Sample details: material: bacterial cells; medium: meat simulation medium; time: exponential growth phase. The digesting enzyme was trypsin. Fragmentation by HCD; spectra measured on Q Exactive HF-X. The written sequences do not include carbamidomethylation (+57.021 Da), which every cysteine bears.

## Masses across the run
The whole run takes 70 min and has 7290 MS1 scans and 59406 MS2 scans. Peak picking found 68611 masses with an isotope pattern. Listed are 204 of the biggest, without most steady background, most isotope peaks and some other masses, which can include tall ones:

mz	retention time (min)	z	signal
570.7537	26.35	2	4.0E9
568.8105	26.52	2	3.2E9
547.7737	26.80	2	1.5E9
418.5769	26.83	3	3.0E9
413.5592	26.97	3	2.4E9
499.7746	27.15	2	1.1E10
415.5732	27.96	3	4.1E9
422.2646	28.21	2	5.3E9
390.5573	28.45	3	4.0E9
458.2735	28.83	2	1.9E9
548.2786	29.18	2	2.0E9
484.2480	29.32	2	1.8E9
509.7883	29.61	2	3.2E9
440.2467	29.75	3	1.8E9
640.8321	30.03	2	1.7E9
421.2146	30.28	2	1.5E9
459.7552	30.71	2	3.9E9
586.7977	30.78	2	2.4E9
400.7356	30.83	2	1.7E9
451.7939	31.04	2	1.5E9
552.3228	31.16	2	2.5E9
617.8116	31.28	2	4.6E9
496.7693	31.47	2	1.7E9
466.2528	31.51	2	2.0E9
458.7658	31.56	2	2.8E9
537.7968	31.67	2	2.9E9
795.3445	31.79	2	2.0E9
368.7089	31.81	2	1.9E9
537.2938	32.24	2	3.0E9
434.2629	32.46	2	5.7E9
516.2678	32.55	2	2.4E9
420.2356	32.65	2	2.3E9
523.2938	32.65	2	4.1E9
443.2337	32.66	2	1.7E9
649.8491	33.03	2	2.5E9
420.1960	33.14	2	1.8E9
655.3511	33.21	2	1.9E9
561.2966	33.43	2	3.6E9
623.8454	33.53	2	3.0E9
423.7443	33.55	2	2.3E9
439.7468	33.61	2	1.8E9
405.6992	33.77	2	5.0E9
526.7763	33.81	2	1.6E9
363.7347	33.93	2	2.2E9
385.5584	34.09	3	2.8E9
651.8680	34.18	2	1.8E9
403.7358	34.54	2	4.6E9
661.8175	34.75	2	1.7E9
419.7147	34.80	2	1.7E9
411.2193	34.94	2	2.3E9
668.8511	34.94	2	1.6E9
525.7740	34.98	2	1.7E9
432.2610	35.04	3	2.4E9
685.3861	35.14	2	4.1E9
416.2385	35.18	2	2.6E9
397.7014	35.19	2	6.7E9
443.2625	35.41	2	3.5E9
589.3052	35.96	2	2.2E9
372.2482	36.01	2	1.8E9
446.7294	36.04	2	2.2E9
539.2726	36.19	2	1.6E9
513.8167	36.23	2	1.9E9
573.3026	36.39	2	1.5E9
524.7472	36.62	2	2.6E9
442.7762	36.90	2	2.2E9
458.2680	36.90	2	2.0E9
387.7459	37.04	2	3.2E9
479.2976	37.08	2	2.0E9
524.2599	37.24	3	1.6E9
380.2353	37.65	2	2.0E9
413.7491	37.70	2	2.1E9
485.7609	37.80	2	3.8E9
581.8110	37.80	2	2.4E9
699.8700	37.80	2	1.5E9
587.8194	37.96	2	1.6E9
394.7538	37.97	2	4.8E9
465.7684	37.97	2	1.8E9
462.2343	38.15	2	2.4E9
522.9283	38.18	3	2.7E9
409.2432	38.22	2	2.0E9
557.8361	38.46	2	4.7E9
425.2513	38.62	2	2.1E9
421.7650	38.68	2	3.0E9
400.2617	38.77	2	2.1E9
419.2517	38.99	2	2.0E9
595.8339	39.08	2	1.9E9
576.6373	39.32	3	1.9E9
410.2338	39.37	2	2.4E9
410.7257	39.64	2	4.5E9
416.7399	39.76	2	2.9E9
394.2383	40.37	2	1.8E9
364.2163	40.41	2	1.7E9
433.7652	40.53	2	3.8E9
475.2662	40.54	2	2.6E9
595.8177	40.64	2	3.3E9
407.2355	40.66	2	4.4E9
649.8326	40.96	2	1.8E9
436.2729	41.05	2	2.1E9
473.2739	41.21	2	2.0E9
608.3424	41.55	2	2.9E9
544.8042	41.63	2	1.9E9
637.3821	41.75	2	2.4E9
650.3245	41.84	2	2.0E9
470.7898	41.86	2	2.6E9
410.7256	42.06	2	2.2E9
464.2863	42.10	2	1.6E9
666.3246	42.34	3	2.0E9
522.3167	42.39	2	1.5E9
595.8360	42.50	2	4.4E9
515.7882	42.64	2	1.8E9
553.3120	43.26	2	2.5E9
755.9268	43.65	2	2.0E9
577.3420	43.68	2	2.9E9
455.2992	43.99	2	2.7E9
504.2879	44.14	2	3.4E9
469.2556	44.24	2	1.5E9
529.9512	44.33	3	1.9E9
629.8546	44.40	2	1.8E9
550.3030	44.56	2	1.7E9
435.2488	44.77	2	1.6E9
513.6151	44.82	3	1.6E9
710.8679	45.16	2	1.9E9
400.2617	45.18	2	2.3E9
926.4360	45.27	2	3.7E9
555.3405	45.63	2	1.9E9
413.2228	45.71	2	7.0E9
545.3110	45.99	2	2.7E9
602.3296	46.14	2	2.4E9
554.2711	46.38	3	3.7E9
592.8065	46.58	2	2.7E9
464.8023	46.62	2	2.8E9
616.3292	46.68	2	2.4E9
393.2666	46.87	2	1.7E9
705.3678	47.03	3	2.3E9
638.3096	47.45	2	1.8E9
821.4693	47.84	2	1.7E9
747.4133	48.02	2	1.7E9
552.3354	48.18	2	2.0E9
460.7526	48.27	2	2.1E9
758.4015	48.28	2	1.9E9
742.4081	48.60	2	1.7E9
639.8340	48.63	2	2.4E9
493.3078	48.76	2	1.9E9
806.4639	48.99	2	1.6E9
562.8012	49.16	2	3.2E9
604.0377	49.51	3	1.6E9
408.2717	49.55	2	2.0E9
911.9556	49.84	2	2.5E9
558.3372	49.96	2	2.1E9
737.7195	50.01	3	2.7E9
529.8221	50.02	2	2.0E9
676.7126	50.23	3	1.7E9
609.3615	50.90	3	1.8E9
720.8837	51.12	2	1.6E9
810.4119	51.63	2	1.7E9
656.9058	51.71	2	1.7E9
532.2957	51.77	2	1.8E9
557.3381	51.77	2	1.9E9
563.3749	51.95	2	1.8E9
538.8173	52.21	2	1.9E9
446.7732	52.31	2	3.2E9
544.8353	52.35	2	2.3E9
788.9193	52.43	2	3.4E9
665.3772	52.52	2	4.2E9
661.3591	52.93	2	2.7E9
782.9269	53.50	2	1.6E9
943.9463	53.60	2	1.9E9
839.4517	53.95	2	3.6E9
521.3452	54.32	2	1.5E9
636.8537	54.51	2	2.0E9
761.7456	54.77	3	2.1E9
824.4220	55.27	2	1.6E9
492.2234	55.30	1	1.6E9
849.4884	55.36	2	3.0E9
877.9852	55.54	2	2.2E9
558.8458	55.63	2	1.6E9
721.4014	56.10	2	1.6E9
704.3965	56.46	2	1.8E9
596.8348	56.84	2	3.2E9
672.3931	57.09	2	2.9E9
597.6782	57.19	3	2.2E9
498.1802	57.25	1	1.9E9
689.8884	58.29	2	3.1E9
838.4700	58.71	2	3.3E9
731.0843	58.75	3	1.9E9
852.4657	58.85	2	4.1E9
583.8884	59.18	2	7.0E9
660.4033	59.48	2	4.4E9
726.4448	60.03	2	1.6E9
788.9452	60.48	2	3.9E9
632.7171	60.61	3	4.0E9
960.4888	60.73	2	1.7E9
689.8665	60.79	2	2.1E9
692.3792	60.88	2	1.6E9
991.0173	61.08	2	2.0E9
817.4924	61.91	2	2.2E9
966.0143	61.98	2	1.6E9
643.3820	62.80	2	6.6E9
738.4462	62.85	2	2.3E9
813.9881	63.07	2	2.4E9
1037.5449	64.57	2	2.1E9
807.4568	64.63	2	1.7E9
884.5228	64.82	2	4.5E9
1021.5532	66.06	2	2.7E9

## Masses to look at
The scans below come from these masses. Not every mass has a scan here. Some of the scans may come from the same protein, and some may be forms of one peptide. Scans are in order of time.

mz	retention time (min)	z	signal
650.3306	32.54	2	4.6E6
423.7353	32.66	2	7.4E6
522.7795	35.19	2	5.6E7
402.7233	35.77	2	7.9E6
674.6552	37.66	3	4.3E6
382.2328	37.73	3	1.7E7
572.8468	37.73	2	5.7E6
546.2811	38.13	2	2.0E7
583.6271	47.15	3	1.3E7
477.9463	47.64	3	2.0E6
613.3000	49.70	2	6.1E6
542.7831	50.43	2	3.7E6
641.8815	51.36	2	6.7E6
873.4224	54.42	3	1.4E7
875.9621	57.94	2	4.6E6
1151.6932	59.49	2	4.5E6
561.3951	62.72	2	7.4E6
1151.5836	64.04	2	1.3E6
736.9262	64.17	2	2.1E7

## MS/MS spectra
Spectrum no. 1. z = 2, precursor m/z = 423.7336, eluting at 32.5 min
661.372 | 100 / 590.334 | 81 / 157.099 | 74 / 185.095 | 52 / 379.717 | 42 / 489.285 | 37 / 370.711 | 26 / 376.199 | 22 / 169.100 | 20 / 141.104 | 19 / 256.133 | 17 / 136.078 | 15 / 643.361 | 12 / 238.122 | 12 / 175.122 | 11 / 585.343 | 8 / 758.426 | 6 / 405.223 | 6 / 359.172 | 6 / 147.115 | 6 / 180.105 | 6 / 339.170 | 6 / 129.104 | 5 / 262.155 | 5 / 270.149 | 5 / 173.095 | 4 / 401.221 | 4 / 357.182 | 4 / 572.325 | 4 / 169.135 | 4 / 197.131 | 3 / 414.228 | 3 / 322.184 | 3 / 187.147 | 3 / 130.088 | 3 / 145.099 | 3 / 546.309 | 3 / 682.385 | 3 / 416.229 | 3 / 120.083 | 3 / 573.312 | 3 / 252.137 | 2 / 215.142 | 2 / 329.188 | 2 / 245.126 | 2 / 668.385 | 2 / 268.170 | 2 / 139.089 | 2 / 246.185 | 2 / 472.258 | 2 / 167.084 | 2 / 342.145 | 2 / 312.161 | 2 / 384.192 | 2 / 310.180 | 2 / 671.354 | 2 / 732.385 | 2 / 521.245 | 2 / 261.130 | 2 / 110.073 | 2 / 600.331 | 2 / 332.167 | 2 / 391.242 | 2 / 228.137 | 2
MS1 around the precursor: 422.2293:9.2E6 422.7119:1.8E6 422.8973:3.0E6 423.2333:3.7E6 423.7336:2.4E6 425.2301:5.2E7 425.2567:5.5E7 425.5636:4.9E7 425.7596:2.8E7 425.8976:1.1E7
Identified fragments: nothing assigned
Ranked matches: none found

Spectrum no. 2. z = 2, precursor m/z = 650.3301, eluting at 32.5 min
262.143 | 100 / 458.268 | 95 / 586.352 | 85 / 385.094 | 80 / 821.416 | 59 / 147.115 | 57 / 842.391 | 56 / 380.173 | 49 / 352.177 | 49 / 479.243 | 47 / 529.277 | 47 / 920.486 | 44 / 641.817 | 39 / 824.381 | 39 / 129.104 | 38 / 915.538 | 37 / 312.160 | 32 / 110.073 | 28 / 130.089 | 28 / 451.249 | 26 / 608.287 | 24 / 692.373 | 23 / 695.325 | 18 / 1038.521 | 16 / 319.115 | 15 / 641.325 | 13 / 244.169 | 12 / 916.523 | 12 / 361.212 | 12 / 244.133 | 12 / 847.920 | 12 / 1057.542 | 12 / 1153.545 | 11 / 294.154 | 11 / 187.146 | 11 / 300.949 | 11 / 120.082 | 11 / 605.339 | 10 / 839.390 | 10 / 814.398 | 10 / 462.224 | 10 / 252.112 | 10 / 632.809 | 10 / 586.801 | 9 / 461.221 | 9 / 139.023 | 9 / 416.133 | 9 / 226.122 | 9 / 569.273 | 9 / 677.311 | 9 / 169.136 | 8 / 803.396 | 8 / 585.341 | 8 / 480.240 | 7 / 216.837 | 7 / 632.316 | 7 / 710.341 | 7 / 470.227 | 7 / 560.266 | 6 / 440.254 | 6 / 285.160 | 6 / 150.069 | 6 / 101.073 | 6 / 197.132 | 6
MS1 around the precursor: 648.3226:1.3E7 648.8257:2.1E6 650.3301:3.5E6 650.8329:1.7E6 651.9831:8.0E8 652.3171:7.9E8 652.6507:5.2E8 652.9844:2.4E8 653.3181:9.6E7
Identified fragments: 101.073 a2 | 110.073 imm H | 120.082 imm F | 129.104 y1-18 | 130.089 y1-17 | 147.115 y1 | 169.136 internal PV-28 | 197.132 internal PV | 244.133 y2-18 | 252.112 internal NH | 262.143 y2 | 312.160 internal PVD | 352.177 a4 | 361.212 y3 | 380.173 b4 | 440.254 y4-18 | 451.249 a5 | 458.268 y4 | 461.221 b9-18^2+ | 470.227 b9^2+ | 479.243 b5 | 529.277 y9^2+ | 605.339 y5 | 608.287 b6 | 641.325 parent-18^2+ | 641.817 parent-17^2+ | 677.311 b7-18 | 692.373 y6 | 695.325 b7 | 814.398 a8 | 821.416 y7 | 824.381 b8-18 | 842.391 b8 | 920.486 y8 | 1038.521 b10 | 1057.542 y9 | 1153.545 b11
Ranked matches: {"GANHVESFPVDK": "99%"}
Protein: Alpha/beta hydrolase (CNY62_04730, A0A1D2LPD7)

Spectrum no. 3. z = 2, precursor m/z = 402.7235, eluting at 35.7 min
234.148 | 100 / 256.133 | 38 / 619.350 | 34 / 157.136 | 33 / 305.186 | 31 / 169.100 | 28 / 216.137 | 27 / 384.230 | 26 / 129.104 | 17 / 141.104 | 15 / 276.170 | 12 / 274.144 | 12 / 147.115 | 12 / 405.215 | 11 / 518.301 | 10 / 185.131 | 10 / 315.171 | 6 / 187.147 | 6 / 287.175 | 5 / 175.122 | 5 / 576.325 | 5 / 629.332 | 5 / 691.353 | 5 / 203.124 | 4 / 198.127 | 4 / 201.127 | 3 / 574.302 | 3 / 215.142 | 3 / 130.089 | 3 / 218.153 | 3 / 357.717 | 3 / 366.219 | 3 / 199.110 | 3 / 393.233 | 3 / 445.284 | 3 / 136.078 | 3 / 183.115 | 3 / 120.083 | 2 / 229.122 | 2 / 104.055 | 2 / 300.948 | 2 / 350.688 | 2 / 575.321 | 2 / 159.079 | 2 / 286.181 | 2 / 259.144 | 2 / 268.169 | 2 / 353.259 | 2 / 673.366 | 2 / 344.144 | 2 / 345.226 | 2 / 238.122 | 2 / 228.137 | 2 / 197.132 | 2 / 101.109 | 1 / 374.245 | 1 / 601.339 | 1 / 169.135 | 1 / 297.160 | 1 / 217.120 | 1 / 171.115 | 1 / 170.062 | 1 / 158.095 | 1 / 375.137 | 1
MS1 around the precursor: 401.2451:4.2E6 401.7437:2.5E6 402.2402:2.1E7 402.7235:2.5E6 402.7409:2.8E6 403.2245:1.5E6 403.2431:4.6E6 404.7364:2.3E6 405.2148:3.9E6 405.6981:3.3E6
Identified fragments: 101.109 imm K | 104.055 imm M | 129.104 y1-18 | 130.089 y1-17 | 147.115 y1 | 201.127 a2 | 218.153 y2 | 229.122 b2 | 374.245 y4 | 445.284 y5 | 576.325 y6 | 691.353 y7
Ranked matches: {"LDMAGVAK": "90%"}
Protein: Alpha/beta hydrolase (CNY62_04730, A0A1D2LPD7)

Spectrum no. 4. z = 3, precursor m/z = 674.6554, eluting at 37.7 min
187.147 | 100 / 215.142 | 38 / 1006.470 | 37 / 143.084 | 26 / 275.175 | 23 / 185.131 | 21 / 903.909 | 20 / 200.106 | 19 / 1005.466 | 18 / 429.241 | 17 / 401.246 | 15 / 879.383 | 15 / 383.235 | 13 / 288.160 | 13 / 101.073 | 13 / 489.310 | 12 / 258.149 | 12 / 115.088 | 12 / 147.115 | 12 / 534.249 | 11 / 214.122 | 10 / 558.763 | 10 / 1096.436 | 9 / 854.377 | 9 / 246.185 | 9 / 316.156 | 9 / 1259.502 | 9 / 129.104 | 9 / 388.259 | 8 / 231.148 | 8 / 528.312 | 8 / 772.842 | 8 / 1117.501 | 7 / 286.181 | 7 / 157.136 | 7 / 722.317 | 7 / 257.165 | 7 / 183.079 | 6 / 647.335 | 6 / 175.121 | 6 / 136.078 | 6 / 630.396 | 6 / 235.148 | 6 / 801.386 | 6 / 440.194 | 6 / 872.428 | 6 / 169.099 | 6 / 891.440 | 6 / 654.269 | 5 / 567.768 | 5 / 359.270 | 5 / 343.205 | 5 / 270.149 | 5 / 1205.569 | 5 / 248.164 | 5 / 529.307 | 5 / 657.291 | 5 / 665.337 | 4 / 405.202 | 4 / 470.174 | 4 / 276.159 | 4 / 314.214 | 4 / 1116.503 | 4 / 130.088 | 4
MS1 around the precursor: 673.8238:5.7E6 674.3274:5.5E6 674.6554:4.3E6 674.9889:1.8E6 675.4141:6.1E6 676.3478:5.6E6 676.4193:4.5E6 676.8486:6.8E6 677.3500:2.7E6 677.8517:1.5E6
Identified fragments: nothing assigned
Ranked matches: unknown

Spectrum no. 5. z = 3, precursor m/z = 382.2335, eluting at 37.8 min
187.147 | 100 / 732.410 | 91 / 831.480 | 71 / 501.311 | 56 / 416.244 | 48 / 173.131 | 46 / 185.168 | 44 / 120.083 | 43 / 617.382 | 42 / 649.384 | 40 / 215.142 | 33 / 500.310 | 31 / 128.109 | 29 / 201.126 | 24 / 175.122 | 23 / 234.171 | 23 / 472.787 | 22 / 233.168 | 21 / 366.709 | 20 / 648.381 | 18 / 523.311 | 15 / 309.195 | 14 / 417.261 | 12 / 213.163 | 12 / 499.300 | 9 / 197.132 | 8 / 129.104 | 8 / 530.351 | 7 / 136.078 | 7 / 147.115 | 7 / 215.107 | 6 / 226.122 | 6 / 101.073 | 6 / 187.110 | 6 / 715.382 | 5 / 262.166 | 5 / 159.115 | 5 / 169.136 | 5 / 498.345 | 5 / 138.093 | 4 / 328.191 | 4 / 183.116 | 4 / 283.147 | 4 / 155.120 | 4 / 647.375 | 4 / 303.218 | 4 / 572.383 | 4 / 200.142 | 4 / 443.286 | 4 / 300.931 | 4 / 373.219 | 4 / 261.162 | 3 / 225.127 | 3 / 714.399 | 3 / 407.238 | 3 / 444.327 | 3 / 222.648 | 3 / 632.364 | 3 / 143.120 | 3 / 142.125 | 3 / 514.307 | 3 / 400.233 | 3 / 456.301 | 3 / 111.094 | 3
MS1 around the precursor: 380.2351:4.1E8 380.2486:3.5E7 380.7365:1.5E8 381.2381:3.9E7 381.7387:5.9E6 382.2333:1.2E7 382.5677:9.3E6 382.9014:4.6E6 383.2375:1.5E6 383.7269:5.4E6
Identified fragments: 173.131 a2 | 175.122 y1 | 183.116 b2-18 | 185.168 internal IV-28 | 187.110 internal VD-28 | 187.147 internal TI-28 | 197.132 internal TI-18 | 201.126 b2 | 213.163 internal IV | 215.107 internal VD | 215.142 internal TI | 303.218 y2 | 309.195 y5^2+ | 328.191 internal IVD | 366.709 y6^2+ | 400.233 y3-17 | 407.238 y7-18^2+ | 416.244 y7^2+ | 417.261 y3 | 472.787 y8^2+ | 514.307 y9-18^2+ | 523.311 y9^2+ | 530.351 y4 | 617.382 y5 | 714.399 y6-18 | 715.382 y6-17 | 732.410 y6 | 831.480 y7
Ranked matches: {"VTIVDSLNKR": "99%"}
Protein: Ribosomal RNA small subunit methyltransferase G (rsmG, A0A1D2KFJ5)

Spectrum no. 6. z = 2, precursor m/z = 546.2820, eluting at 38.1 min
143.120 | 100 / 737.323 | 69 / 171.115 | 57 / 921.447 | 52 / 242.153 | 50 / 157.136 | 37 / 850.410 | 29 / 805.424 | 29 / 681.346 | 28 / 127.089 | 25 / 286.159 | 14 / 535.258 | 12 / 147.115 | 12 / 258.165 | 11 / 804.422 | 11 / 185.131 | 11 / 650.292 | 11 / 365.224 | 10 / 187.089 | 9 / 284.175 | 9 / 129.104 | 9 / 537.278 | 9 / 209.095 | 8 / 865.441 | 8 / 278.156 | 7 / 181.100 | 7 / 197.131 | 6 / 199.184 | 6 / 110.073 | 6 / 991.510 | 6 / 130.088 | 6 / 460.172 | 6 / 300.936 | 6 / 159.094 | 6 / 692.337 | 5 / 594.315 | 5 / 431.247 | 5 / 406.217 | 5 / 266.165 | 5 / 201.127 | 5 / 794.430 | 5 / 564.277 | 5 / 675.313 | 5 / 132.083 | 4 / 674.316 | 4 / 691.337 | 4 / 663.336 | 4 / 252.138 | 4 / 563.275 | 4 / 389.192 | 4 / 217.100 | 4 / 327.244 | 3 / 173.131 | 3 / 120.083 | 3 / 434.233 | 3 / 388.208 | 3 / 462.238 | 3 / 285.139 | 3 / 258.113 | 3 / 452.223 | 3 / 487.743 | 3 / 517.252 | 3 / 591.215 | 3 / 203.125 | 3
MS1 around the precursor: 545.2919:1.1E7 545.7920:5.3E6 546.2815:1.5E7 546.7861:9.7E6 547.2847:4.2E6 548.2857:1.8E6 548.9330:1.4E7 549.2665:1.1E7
Identified fragments: 129.104 y1-18 | 130.088 y1-17 | 143.120 a2 | 147.115 y1 | 157.136 internal IA-28 | 171.115 b2 | 173.131 internal LS-28 | 185.131 internal IA | 201.127 internal LS | 242.153 b3 | 258.113 internal EQ | 278.156 y2 | 388.208 y3-18 | 389.192 y3-17 | 406.217 y3 | 452.223 y8-18^2+ | 460.172 internal SDEQ | 517.252 y4-18 | 535.258 y4 | 537.278 parent-18^2+ | 650.292 y5 | 737.323 y6 | 850.410 y7 | 921.447 y8
Ranked matches: {"GIALSDEQMK": "99%"}
Protein: Ribosomal RNA small subunit methyltransferase G (rsmG, A0A1D2KFJ5)

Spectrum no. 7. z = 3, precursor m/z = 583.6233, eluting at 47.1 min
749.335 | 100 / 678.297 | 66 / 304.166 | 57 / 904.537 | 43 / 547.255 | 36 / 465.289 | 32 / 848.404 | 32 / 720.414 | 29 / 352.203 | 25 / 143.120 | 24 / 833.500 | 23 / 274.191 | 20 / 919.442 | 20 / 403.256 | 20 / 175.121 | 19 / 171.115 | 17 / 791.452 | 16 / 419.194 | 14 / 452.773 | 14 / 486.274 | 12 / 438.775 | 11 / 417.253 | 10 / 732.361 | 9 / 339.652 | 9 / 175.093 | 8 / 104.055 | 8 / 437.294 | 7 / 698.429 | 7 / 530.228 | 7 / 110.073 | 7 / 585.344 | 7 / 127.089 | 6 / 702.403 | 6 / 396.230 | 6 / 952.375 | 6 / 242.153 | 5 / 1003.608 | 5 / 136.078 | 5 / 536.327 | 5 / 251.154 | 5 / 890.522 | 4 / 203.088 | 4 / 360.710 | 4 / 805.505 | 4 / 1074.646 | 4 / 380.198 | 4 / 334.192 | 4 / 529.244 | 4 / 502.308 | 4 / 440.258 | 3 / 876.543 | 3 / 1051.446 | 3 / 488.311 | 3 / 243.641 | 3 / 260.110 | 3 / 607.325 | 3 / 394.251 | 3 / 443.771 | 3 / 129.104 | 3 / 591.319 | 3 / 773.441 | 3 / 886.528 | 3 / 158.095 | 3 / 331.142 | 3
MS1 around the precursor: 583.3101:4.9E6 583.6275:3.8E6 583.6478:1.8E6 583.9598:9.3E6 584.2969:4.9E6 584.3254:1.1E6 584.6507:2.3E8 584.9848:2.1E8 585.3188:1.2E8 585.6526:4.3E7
Identified fragments: 104.055 imm M | 110.073 imm H | 136.078 imm Y | 158.095 y1-17 | 175.121 y1 | 243.641 y4^2+ | 274.191 y2 | 486.274 y4 | 585.344 y5 | 698.429 y6 | 952.375 b8 | 1051.446 b9
Ranked matches: {"MYHDAGYNVLVPDVR": "90%"}
Protein: Alpha/beta hydrolase (CNY62_04730, A0A1D2LPD7)

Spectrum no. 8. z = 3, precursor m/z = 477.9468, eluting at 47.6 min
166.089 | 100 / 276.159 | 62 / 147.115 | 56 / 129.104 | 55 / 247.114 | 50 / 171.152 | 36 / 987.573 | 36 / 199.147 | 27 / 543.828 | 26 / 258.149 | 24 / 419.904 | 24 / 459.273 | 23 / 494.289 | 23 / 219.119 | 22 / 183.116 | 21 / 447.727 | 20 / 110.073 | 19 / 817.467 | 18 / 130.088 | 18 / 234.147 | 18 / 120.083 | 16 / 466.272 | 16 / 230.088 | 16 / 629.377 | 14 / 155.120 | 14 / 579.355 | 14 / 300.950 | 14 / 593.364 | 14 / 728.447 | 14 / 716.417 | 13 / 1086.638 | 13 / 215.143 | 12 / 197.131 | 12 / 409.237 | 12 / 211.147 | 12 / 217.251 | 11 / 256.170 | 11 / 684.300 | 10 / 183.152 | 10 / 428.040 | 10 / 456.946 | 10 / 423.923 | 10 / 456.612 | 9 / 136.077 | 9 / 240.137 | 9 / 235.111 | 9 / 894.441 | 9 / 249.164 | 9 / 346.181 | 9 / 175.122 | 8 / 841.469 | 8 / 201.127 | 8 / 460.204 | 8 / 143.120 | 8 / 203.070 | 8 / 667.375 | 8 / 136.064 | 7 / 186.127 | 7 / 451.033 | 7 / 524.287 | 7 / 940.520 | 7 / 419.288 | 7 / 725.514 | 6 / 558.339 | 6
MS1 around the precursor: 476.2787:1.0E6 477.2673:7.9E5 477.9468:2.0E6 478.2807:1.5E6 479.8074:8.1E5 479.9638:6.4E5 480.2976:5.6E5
Identified fragments: 110.073 imm H | 129.104 y1-18 | 130.088 y1-17 | 136.077 imm Y | 147.115 y1 | 183.116 b2-64 | 219.119 a2 | 247.114 b2 | 256.170 internal VVG | 346.181 b3 | 409.237 y7^2+ | 456.612 parent-64^3+ | 456.946 parent-64^3+ M+1 | 466.272 y4 | 494.289 y9^2+ | 543.828 y10^2+ | 579.355 y5 | 593.364 y11^2+ | 716.417 y6 | 817.467 y7 | 987.573 y9 | 1086.638 y10
Ranked matches: {"VM[Oxidation]VVGLTHLYGVK": "99%"}
Protein: ATP synthase subunit a (atpB, A0A1D2LBR1)

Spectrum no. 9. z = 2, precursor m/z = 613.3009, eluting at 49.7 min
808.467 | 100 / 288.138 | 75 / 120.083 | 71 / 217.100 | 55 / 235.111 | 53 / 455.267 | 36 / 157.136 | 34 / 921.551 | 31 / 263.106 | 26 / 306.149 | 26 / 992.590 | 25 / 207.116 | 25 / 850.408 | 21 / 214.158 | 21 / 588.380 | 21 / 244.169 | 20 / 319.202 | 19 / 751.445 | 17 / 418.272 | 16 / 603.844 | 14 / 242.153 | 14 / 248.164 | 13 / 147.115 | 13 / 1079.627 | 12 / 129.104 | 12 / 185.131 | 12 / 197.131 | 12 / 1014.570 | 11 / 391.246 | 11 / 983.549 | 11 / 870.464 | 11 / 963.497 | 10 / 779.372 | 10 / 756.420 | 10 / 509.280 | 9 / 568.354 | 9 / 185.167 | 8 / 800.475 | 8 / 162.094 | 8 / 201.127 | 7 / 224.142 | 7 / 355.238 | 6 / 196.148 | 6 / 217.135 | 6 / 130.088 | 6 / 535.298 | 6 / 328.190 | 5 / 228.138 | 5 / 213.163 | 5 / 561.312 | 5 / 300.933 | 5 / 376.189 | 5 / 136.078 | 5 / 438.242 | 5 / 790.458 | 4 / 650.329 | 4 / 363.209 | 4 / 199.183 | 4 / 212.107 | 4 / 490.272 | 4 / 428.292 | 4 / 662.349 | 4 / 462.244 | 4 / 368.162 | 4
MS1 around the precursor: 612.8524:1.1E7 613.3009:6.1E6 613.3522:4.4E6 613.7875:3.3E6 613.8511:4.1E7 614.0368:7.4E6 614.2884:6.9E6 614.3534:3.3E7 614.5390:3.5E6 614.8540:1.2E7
Identified fragments: 120.083 imm F | 129.104 y1-18 | 130.088 y1-17 | 147.115 y1 | 235.111 a2 | 248.164 y2 | 263.106 b2 | 376.189 b3 | 535.298 y5 | 650.329 y6 | 779.372 y7 | 850.408 y8 | 963.497 y9
Ranked matches: {"DFLAEDMGVTK": "99%"}
Protein: Alpha/beta hydrolase (CNY62_04730, A0A1D2LPD7)
Probable co-eluting peptide: FSAIGYGIVATK (2+), giving 306.149 b3 | 319.202 y3 | 418.272 y4 | 588.380 y6 | 751.445 y7 | 808.467 y8 | 921.551 y9 | 992.590 y10 | 1079.627 y11

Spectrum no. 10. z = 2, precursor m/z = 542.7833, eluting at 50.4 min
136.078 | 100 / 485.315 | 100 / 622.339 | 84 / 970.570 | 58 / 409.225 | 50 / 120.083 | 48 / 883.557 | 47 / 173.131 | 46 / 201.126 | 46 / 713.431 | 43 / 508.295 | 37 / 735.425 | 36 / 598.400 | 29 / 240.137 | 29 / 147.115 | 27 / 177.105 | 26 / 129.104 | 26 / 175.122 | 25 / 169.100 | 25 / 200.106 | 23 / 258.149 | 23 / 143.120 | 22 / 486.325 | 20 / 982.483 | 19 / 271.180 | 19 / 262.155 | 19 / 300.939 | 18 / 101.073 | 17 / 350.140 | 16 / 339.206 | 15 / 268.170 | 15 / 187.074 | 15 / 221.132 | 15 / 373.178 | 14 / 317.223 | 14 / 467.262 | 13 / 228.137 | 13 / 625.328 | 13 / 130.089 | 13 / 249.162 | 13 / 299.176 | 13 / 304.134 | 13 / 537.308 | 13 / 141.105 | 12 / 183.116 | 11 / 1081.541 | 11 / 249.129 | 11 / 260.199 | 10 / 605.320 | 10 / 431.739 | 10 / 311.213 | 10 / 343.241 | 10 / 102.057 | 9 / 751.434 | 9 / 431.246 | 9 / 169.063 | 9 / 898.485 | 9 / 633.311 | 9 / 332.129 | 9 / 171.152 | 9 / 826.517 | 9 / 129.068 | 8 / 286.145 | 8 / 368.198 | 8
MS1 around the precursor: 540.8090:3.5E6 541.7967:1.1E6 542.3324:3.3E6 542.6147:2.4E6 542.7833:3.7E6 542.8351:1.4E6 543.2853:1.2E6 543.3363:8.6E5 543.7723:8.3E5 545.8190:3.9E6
Identified fragments: 102.057 a1 | 120.083 imm F | 136.078 imm Y | 169.063 b2-18 | 175.122 y1 | 187.074 b2 | 262.155 y2 | 332.129 b3-18 | 350.140 b3 | 409.225 y3 | 508.295 y4 | 622.339 y5 | 735.425 y6 | 898.485 y7
Ranked matches: {"EGYLNVFSR": "99%"}
Protein: Peptidase S74 domain-containing protein (CNY62_02410, A0A291BVT7)

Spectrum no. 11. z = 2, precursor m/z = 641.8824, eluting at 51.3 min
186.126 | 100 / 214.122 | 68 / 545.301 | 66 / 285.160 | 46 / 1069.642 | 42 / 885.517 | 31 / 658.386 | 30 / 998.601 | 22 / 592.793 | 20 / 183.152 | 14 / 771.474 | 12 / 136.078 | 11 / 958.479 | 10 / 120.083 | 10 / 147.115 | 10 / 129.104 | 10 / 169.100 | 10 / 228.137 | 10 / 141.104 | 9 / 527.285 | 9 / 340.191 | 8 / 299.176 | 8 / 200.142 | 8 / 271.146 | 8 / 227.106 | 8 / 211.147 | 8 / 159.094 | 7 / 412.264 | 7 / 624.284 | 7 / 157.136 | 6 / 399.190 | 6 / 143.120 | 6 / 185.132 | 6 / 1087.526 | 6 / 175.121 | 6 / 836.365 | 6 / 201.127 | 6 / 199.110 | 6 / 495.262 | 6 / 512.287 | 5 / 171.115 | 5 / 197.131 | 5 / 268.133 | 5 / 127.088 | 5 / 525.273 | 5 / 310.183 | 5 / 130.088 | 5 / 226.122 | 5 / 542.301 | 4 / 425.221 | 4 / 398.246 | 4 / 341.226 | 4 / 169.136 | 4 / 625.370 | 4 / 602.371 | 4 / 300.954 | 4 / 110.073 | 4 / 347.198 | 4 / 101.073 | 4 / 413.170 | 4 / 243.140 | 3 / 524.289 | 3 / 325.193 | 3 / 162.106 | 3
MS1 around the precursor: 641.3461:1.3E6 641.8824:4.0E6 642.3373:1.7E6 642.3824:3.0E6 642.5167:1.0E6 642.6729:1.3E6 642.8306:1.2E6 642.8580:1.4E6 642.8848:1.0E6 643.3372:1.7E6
Identified fragments: 129.104 y1-18 | 130.088 y1-17 | 143.120 internal VA-28 | 147.115 y1 | 157.136 internal AL-28 | 171.115 internal VA | 183.152 internal LP-28 | 185.132 internal AL | 186.126 a2 | 199.110 internal PT | 200.142 internal LN-28 | 211.147 internal LP | 214.122 b2 | 228.137 internal LN | 268.133 b3-17 | 285.160 b3 | 299.176 internal ALN | 341.226 internal LNI | 347.198 y3 | 398.246 b4 | 399.190 internal PTAE | 412.264 internal ALNI | 495.262 b5-17 | 512.287 b5 | 527.285 y5-18 | 545.301 y5 | 625.370 b6 | 658.386 y6 | 771.474 y7 | 885.517 y8 | 998.601 y9 | 1069.642 y10
Ranked matches: {"NVALNILPTAEK": "99%"}
Protein: Peptidase S74 domain-containing protein (CNY62_02410, A0A291BVT7)

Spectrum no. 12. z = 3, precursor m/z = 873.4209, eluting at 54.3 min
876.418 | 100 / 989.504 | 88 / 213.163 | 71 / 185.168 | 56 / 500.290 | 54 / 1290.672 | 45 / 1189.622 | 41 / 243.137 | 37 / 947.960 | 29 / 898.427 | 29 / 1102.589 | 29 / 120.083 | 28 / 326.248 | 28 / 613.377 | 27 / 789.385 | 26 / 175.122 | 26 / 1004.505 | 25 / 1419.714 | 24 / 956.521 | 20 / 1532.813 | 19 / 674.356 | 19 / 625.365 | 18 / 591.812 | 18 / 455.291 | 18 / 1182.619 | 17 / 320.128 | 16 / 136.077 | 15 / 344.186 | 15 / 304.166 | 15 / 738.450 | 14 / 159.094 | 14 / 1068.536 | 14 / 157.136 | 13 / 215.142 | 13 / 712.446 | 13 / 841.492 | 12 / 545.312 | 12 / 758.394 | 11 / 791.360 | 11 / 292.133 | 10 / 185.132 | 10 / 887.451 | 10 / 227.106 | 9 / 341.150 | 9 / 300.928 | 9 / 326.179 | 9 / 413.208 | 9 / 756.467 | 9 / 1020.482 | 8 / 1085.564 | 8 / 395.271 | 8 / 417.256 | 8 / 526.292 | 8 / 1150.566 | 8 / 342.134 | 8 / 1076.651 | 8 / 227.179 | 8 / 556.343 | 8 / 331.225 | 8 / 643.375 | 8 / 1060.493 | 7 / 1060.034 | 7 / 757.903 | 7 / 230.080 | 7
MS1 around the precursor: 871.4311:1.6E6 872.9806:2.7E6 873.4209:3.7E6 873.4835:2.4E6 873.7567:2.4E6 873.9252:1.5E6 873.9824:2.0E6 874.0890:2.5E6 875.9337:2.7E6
Identified fragments: 120.083 imm F | 157.136 a2 | 159.094 imm W | 175.122 y1 | 185.132 b2 | 304.166 y2 | 326.179 internal PVE | 341.150 internal NPE | 342.134 internal PED | 500.290 y4 | 591.812 y10^2+ | 613.377 y5 | 712.446 y6 | 841.492 y7 | 956.521 y8 | 1020.482 b9 | 1068.536 y9-17 | 1085.564 y9 | 1182.619 y10
Ranked matches: {"ALDNKDTFDWDNPEDEVLPVER via the M+1 peak": "98%"}
Protein: Peptidase S74 domain-containing protein (CNY62_02410, A0A291BVT7)

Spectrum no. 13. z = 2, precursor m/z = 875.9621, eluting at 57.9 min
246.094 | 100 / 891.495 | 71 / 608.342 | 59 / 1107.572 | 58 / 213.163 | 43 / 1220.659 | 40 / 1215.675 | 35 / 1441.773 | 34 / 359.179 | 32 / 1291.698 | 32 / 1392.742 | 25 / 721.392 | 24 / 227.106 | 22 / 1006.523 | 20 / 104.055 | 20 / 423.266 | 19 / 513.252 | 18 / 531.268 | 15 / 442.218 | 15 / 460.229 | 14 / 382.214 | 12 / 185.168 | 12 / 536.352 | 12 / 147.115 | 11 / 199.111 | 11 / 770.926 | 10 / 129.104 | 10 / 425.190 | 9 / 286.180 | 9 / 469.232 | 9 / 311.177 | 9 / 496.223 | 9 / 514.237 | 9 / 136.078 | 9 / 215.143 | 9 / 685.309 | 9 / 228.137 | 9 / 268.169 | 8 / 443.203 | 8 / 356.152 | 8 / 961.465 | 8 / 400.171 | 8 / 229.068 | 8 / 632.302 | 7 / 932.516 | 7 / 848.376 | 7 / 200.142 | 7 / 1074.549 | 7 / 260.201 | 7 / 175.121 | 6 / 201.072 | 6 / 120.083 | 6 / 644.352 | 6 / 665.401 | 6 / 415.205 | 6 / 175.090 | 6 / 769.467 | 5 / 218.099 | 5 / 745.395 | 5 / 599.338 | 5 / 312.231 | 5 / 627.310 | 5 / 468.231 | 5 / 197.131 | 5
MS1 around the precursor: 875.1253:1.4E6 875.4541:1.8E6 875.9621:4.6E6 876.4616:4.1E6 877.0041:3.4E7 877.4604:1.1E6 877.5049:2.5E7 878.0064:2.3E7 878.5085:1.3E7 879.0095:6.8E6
Identified fragments: 104.055 imm M | 129.104 y1-18 | 136.078 imm Y | 147.115 y1 | 197.131 internal LT-18 | 199.111 internal PE-28 | 200.142 internal NL-28 | 215.143 internal LT | 218.099 a2 | 227.106 internal PE | 228.137 internal NL | 229.068 b2-17 | 246.094 b2 | 260.201 y2 | 268.169 internal LTA-18 | 286.180 internal LTA | 356.152 internal PEE | 359.179 b3 | 423.266 y3 | 442.218 b4-18 | 443.203 b4-17 | 460.229 b4 | 469.232 internal PEEI | 513.252 b5-18 | 514.237 b5-17 | 531.268 b5 | 536.352 y4 | 632.302 internal PEEIY | 644.352 b6 | 665.401 y5 | 745.395 b7 | 891.495 y7 | 1006.523 y8 | 1107.572 y9 | 1220.659 y10 | 1291.698 y11 | 1392.742 y12
Ranked matches: {"MNLTAITDPEEIYLK": "99%"}
Protein: Ribosomal RNA small subunit methyltransferase G (rsmG, A0A1D2KFJ5)

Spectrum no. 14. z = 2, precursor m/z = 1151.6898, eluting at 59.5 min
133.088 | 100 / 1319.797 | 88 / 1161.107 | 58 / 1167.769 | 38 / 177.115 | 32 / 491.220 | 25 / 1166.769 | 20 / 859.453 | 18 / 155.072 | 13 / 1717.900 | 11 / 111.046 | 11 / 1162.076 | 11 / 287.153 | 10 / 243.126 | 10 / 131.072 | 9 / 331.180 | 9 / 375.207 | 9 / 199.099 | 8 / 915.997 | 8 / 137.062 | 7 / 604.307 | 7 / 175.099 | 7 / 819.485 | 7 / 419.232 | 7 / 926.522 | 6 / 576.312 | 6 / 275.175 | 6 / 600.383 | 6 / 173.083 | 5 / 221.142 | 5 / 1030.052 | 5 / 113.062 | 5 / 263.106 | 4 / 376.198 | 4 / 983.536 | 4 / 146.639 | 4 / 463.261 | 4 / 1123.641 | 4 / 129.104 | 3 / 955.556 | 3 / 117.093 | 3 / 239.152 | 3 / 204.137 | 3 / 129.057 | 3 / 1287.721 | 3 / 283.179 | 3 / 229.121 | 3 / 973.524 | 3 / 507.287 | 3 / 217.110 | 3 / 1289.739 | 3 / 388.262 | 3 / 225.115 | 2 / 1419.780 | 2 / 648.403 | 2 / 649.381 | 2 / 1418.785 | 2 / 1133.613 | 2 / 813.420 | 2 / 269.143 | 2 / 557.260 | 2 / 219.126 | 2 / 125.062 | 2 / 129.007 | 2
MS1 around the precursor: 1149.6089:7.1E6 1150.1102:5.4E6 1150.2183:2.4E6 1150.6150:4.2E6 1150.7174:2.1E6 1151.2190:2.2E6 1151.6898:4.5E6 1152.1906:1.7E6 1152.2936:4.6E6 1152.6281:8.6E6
Identified fragments: nothing assigned
Ranked matches: none found

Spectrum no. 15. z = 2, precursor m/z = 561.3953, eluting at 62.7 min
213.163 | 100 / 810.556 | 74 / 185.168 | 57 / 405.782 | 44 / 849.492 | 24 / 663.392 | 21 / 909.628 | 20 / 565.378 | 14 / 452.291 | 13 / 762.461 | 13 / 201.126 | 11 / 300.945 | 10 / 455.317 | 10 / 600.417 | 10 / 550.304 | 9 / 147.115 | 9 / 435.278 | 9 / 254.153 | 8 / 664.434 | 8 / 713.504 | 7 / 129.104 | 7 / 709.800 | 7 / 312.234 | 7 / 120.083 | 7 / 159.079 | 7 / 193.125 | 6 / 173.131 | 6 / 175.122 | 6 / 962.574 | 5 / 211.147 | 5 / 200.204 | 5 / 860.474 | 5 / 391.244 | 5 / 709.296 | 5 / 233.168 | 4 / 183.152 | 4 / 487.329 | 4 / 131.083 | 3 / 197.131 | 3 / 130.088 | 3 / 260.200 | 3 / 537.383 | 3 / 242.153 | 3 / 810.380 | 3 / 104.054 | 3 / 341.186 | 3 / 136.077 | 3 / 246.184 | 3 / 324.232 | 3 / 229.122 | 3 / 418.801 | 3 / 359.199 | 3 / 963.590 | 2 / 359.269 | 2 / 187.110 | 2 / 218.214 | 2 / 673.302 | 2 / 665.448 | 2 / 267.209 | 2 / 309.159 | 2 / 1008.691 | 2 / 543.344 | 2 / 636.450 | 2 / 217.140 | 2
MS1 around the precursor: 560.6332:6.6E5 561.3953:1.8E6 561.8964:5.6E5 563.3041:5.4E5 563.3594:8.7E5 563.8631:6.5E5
Identified fragments: 129.104 y1-18 | 130.088 y1-17 | 147.115 y1 | 183.152 internal PL-28 | 185.168 a2 | 197.131 internal VP | 211.147 internal PL | 213.163 b2 | 242.153 internal LQ | 246.184 y2 | 312.234 b3 | 324.232 internal PLL | 359.269 y3 | 405.782 y7^2+ | 452.291 internal PLLQ | 455.317 y8^2+ | 487.329 y4 | 565.378 internal PLLQI | 600.417 y5 | 713.504 y6 | 810.556 y7 | 909.628 y8 | 1008.691 y9
Ranked matches: {"LVVPLLQIVK": "99%"}
Protein: Peptidase S74 domain-containing protein (CNY62_02410, A0A291BVT7)

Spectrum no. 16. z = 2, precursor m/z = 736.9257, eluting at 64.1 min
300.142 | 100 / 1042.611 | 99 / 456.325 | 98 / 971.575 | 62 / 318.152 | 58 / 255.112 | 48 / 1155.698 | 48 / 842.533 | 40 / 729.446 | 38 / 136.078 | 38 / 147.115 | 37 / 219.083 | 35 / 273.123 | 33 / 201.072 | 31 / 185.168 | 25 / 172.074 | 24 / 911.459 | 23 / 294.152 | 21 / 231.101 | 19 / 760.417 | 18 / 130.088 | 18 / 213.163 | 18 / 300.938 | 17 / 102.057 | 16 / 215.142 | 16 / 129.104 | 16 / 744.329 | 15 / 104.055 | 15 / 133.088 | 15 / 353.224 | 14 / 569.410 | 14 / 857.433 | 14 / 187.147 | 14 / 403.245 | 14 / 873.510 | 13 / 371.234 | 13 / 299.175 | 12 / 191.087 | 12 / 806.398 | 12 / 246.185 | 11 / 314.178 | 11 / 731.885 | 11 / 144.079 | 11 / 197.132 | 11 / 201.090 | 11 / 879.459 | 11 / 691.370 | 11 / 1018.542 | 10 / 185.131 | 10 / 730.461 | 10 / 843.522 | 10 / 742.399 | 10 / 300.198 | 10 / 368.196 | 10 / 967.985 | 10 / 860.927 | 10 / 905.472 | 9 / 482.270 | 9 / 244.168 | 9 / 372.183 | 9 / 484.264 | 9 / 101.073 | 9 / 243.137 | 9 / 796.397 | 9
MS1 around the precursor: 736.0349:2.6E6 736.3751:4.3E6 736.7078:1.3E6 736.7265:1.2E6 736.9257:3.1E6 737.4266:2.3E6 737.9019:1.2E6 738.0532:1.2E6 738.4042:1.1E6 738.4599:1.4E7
Identified fragments: 102.057 imm E | 104.055 imm M | 129.104 y1-18 | 130.088 y1-17 | 147.115 y1 | 185.131 internal LA | 185.168 internal VL-28 | 191.087 a2 | 201.072 b2-18 | 201.090 internal AE | 213.163 internal VL | 215.142 internal EL-28 | 219.083 b2 | 243.137 internal EL | 246.185 y2 | 300.142 b3-18 | 300.198 internal SVL | 314.178 internal LAE | 318.152 b3 | 371.234 internal SVLA | 456.325 y4 | 484.264 b5-18 | 569.410 y5 | 729.446 y6 | 842.533 y7 | 971.575 y8 | 1042.611 y9 | 1155.698 y10
Ranked matches: {"MSVLAELCLPLVK": "99%"}
Protein: Ribosomal RNA small subunit methyltransferase G (rsmG, A0A1D2KFJ5)
Probable co-eluting peptide: NGTLTEESVQEIVDHFIM[Oxidation]K (3+), giving 172.074 b2 | 273.123 b3 | 294.152 y2 | 691.370 y5 | 806.398 y6 | 905.472 y7

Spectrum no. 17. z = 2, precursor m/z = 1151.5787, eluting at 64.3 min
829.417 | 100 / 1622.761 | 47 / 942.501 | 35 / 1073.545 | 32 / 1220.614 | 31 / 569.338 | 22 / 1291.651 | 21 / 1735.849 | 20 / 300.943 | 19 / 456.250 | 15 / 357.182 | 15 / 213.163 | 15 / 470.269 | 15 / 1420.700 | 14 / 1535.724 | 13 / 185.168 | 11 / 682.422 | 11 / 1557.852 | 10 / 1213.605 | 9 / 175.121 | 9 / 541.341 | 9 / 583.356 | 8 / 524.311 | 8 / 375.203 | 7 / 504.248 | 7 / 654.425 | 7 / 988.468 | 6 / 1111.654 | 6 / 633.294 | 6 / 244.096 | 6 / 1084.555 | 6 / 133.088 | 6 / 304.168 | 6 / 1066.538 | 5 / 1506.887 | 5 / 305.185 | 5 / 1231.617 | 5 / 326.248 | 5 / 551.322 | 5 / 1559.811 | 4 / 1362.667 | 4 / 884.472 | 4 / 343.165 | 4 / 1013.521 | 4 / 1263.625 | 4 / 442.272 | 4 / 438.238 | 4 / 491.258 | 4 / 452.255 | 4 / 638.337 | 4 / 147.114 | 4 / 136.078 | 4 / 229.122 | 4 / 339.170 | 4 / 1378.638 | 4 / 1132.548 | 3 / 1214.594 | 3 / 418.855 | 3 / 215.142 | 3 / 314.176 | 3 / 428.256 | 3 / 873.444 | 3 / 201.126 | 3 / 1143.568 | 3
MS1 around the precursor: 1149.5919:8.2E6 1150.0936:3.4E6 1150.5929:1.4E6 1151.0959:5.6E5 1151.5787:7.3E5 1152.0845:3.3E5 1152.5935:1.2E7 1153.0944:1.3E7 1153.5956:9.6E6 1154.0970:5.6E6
Identified fragments: nothing assigned
Ranked matches: no peptide assigned

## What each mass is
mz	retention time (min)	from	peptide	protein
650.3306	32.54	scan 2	GANHVESFPVDK	Alpha/beta hydrolase (A0A1D2LPD7)
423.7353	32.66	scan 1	unknown	-
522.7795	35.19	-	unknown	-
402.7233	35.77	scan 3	LDMAGVAK	Alpha/beta hydrolase (A0A1D2LPD7)
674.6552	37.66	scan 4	unknown	-
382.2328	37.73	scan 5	VTIVDSLNKR	rsmG
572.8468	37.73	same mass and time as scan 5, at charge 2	VTIVDSLNKR	rsmG
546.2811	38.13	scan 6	GIALSDEQMK	rsmG
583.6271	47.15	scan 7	MYHDAGYNVLVPDVR	Alpha/beta hydrolase (A0A1D2LPD7)
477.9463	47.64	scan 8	VM[Oxidation]VVGLTHLYGVK	atpB
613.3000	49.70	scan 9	DFLAEDMGVTK	Alpha/beta hydrolase (A0A1D2LPD7)
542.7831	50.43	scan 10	EGYLNVFSR	Peptidase S74 domain-containing protein (A0A291BVT7)
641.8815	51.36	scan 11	NVALNILPTAEK	Peptidase S74 domain-containing protein (A0A291BVT7)
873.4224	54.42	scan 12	ALDNKDTFDWDNPEDEVLPVER via the M+1 peak	Peptidase S74 domain-containing protein (A0A291BVT7)
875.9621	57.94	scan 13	MNLTAITDPEEIYLK	rsmG
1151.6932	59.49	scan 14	unknown	-
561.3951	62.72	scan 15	LVVPLLQIVK	Peptidase S74 domain-containing protein (A0A291BVT7)
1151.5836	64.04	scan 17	unknown	-
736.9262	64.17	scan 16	MSVLAELCLPLVK	rsmG

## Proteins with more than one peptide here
- Scans 2, 3, 7 and 9: 4 peptides of Alpha/beta hydrolase (CNY62_04730, A0A1D2LPD7). These scans cover residues 38-48, 104-126 and 284-295 of its 311 residues.
- Scans 5, 6, 13 and 16: 4 peptides of Ribosomal RNA small subunit methyltransferase G (rsmG, A0A1D2KFJ5). These scans cover residues 14-23, 39-53, 96-105 and 152-164 of its 238 residues.
- Scans 10, 11, 12 and 15: 4 peptides of Peptidase S74 domain-containing protein (CNY62_02410, A0A291BVT7). These scans cover residues 201-212, 514-522, 654-675 and 714-723 of its 737 residues.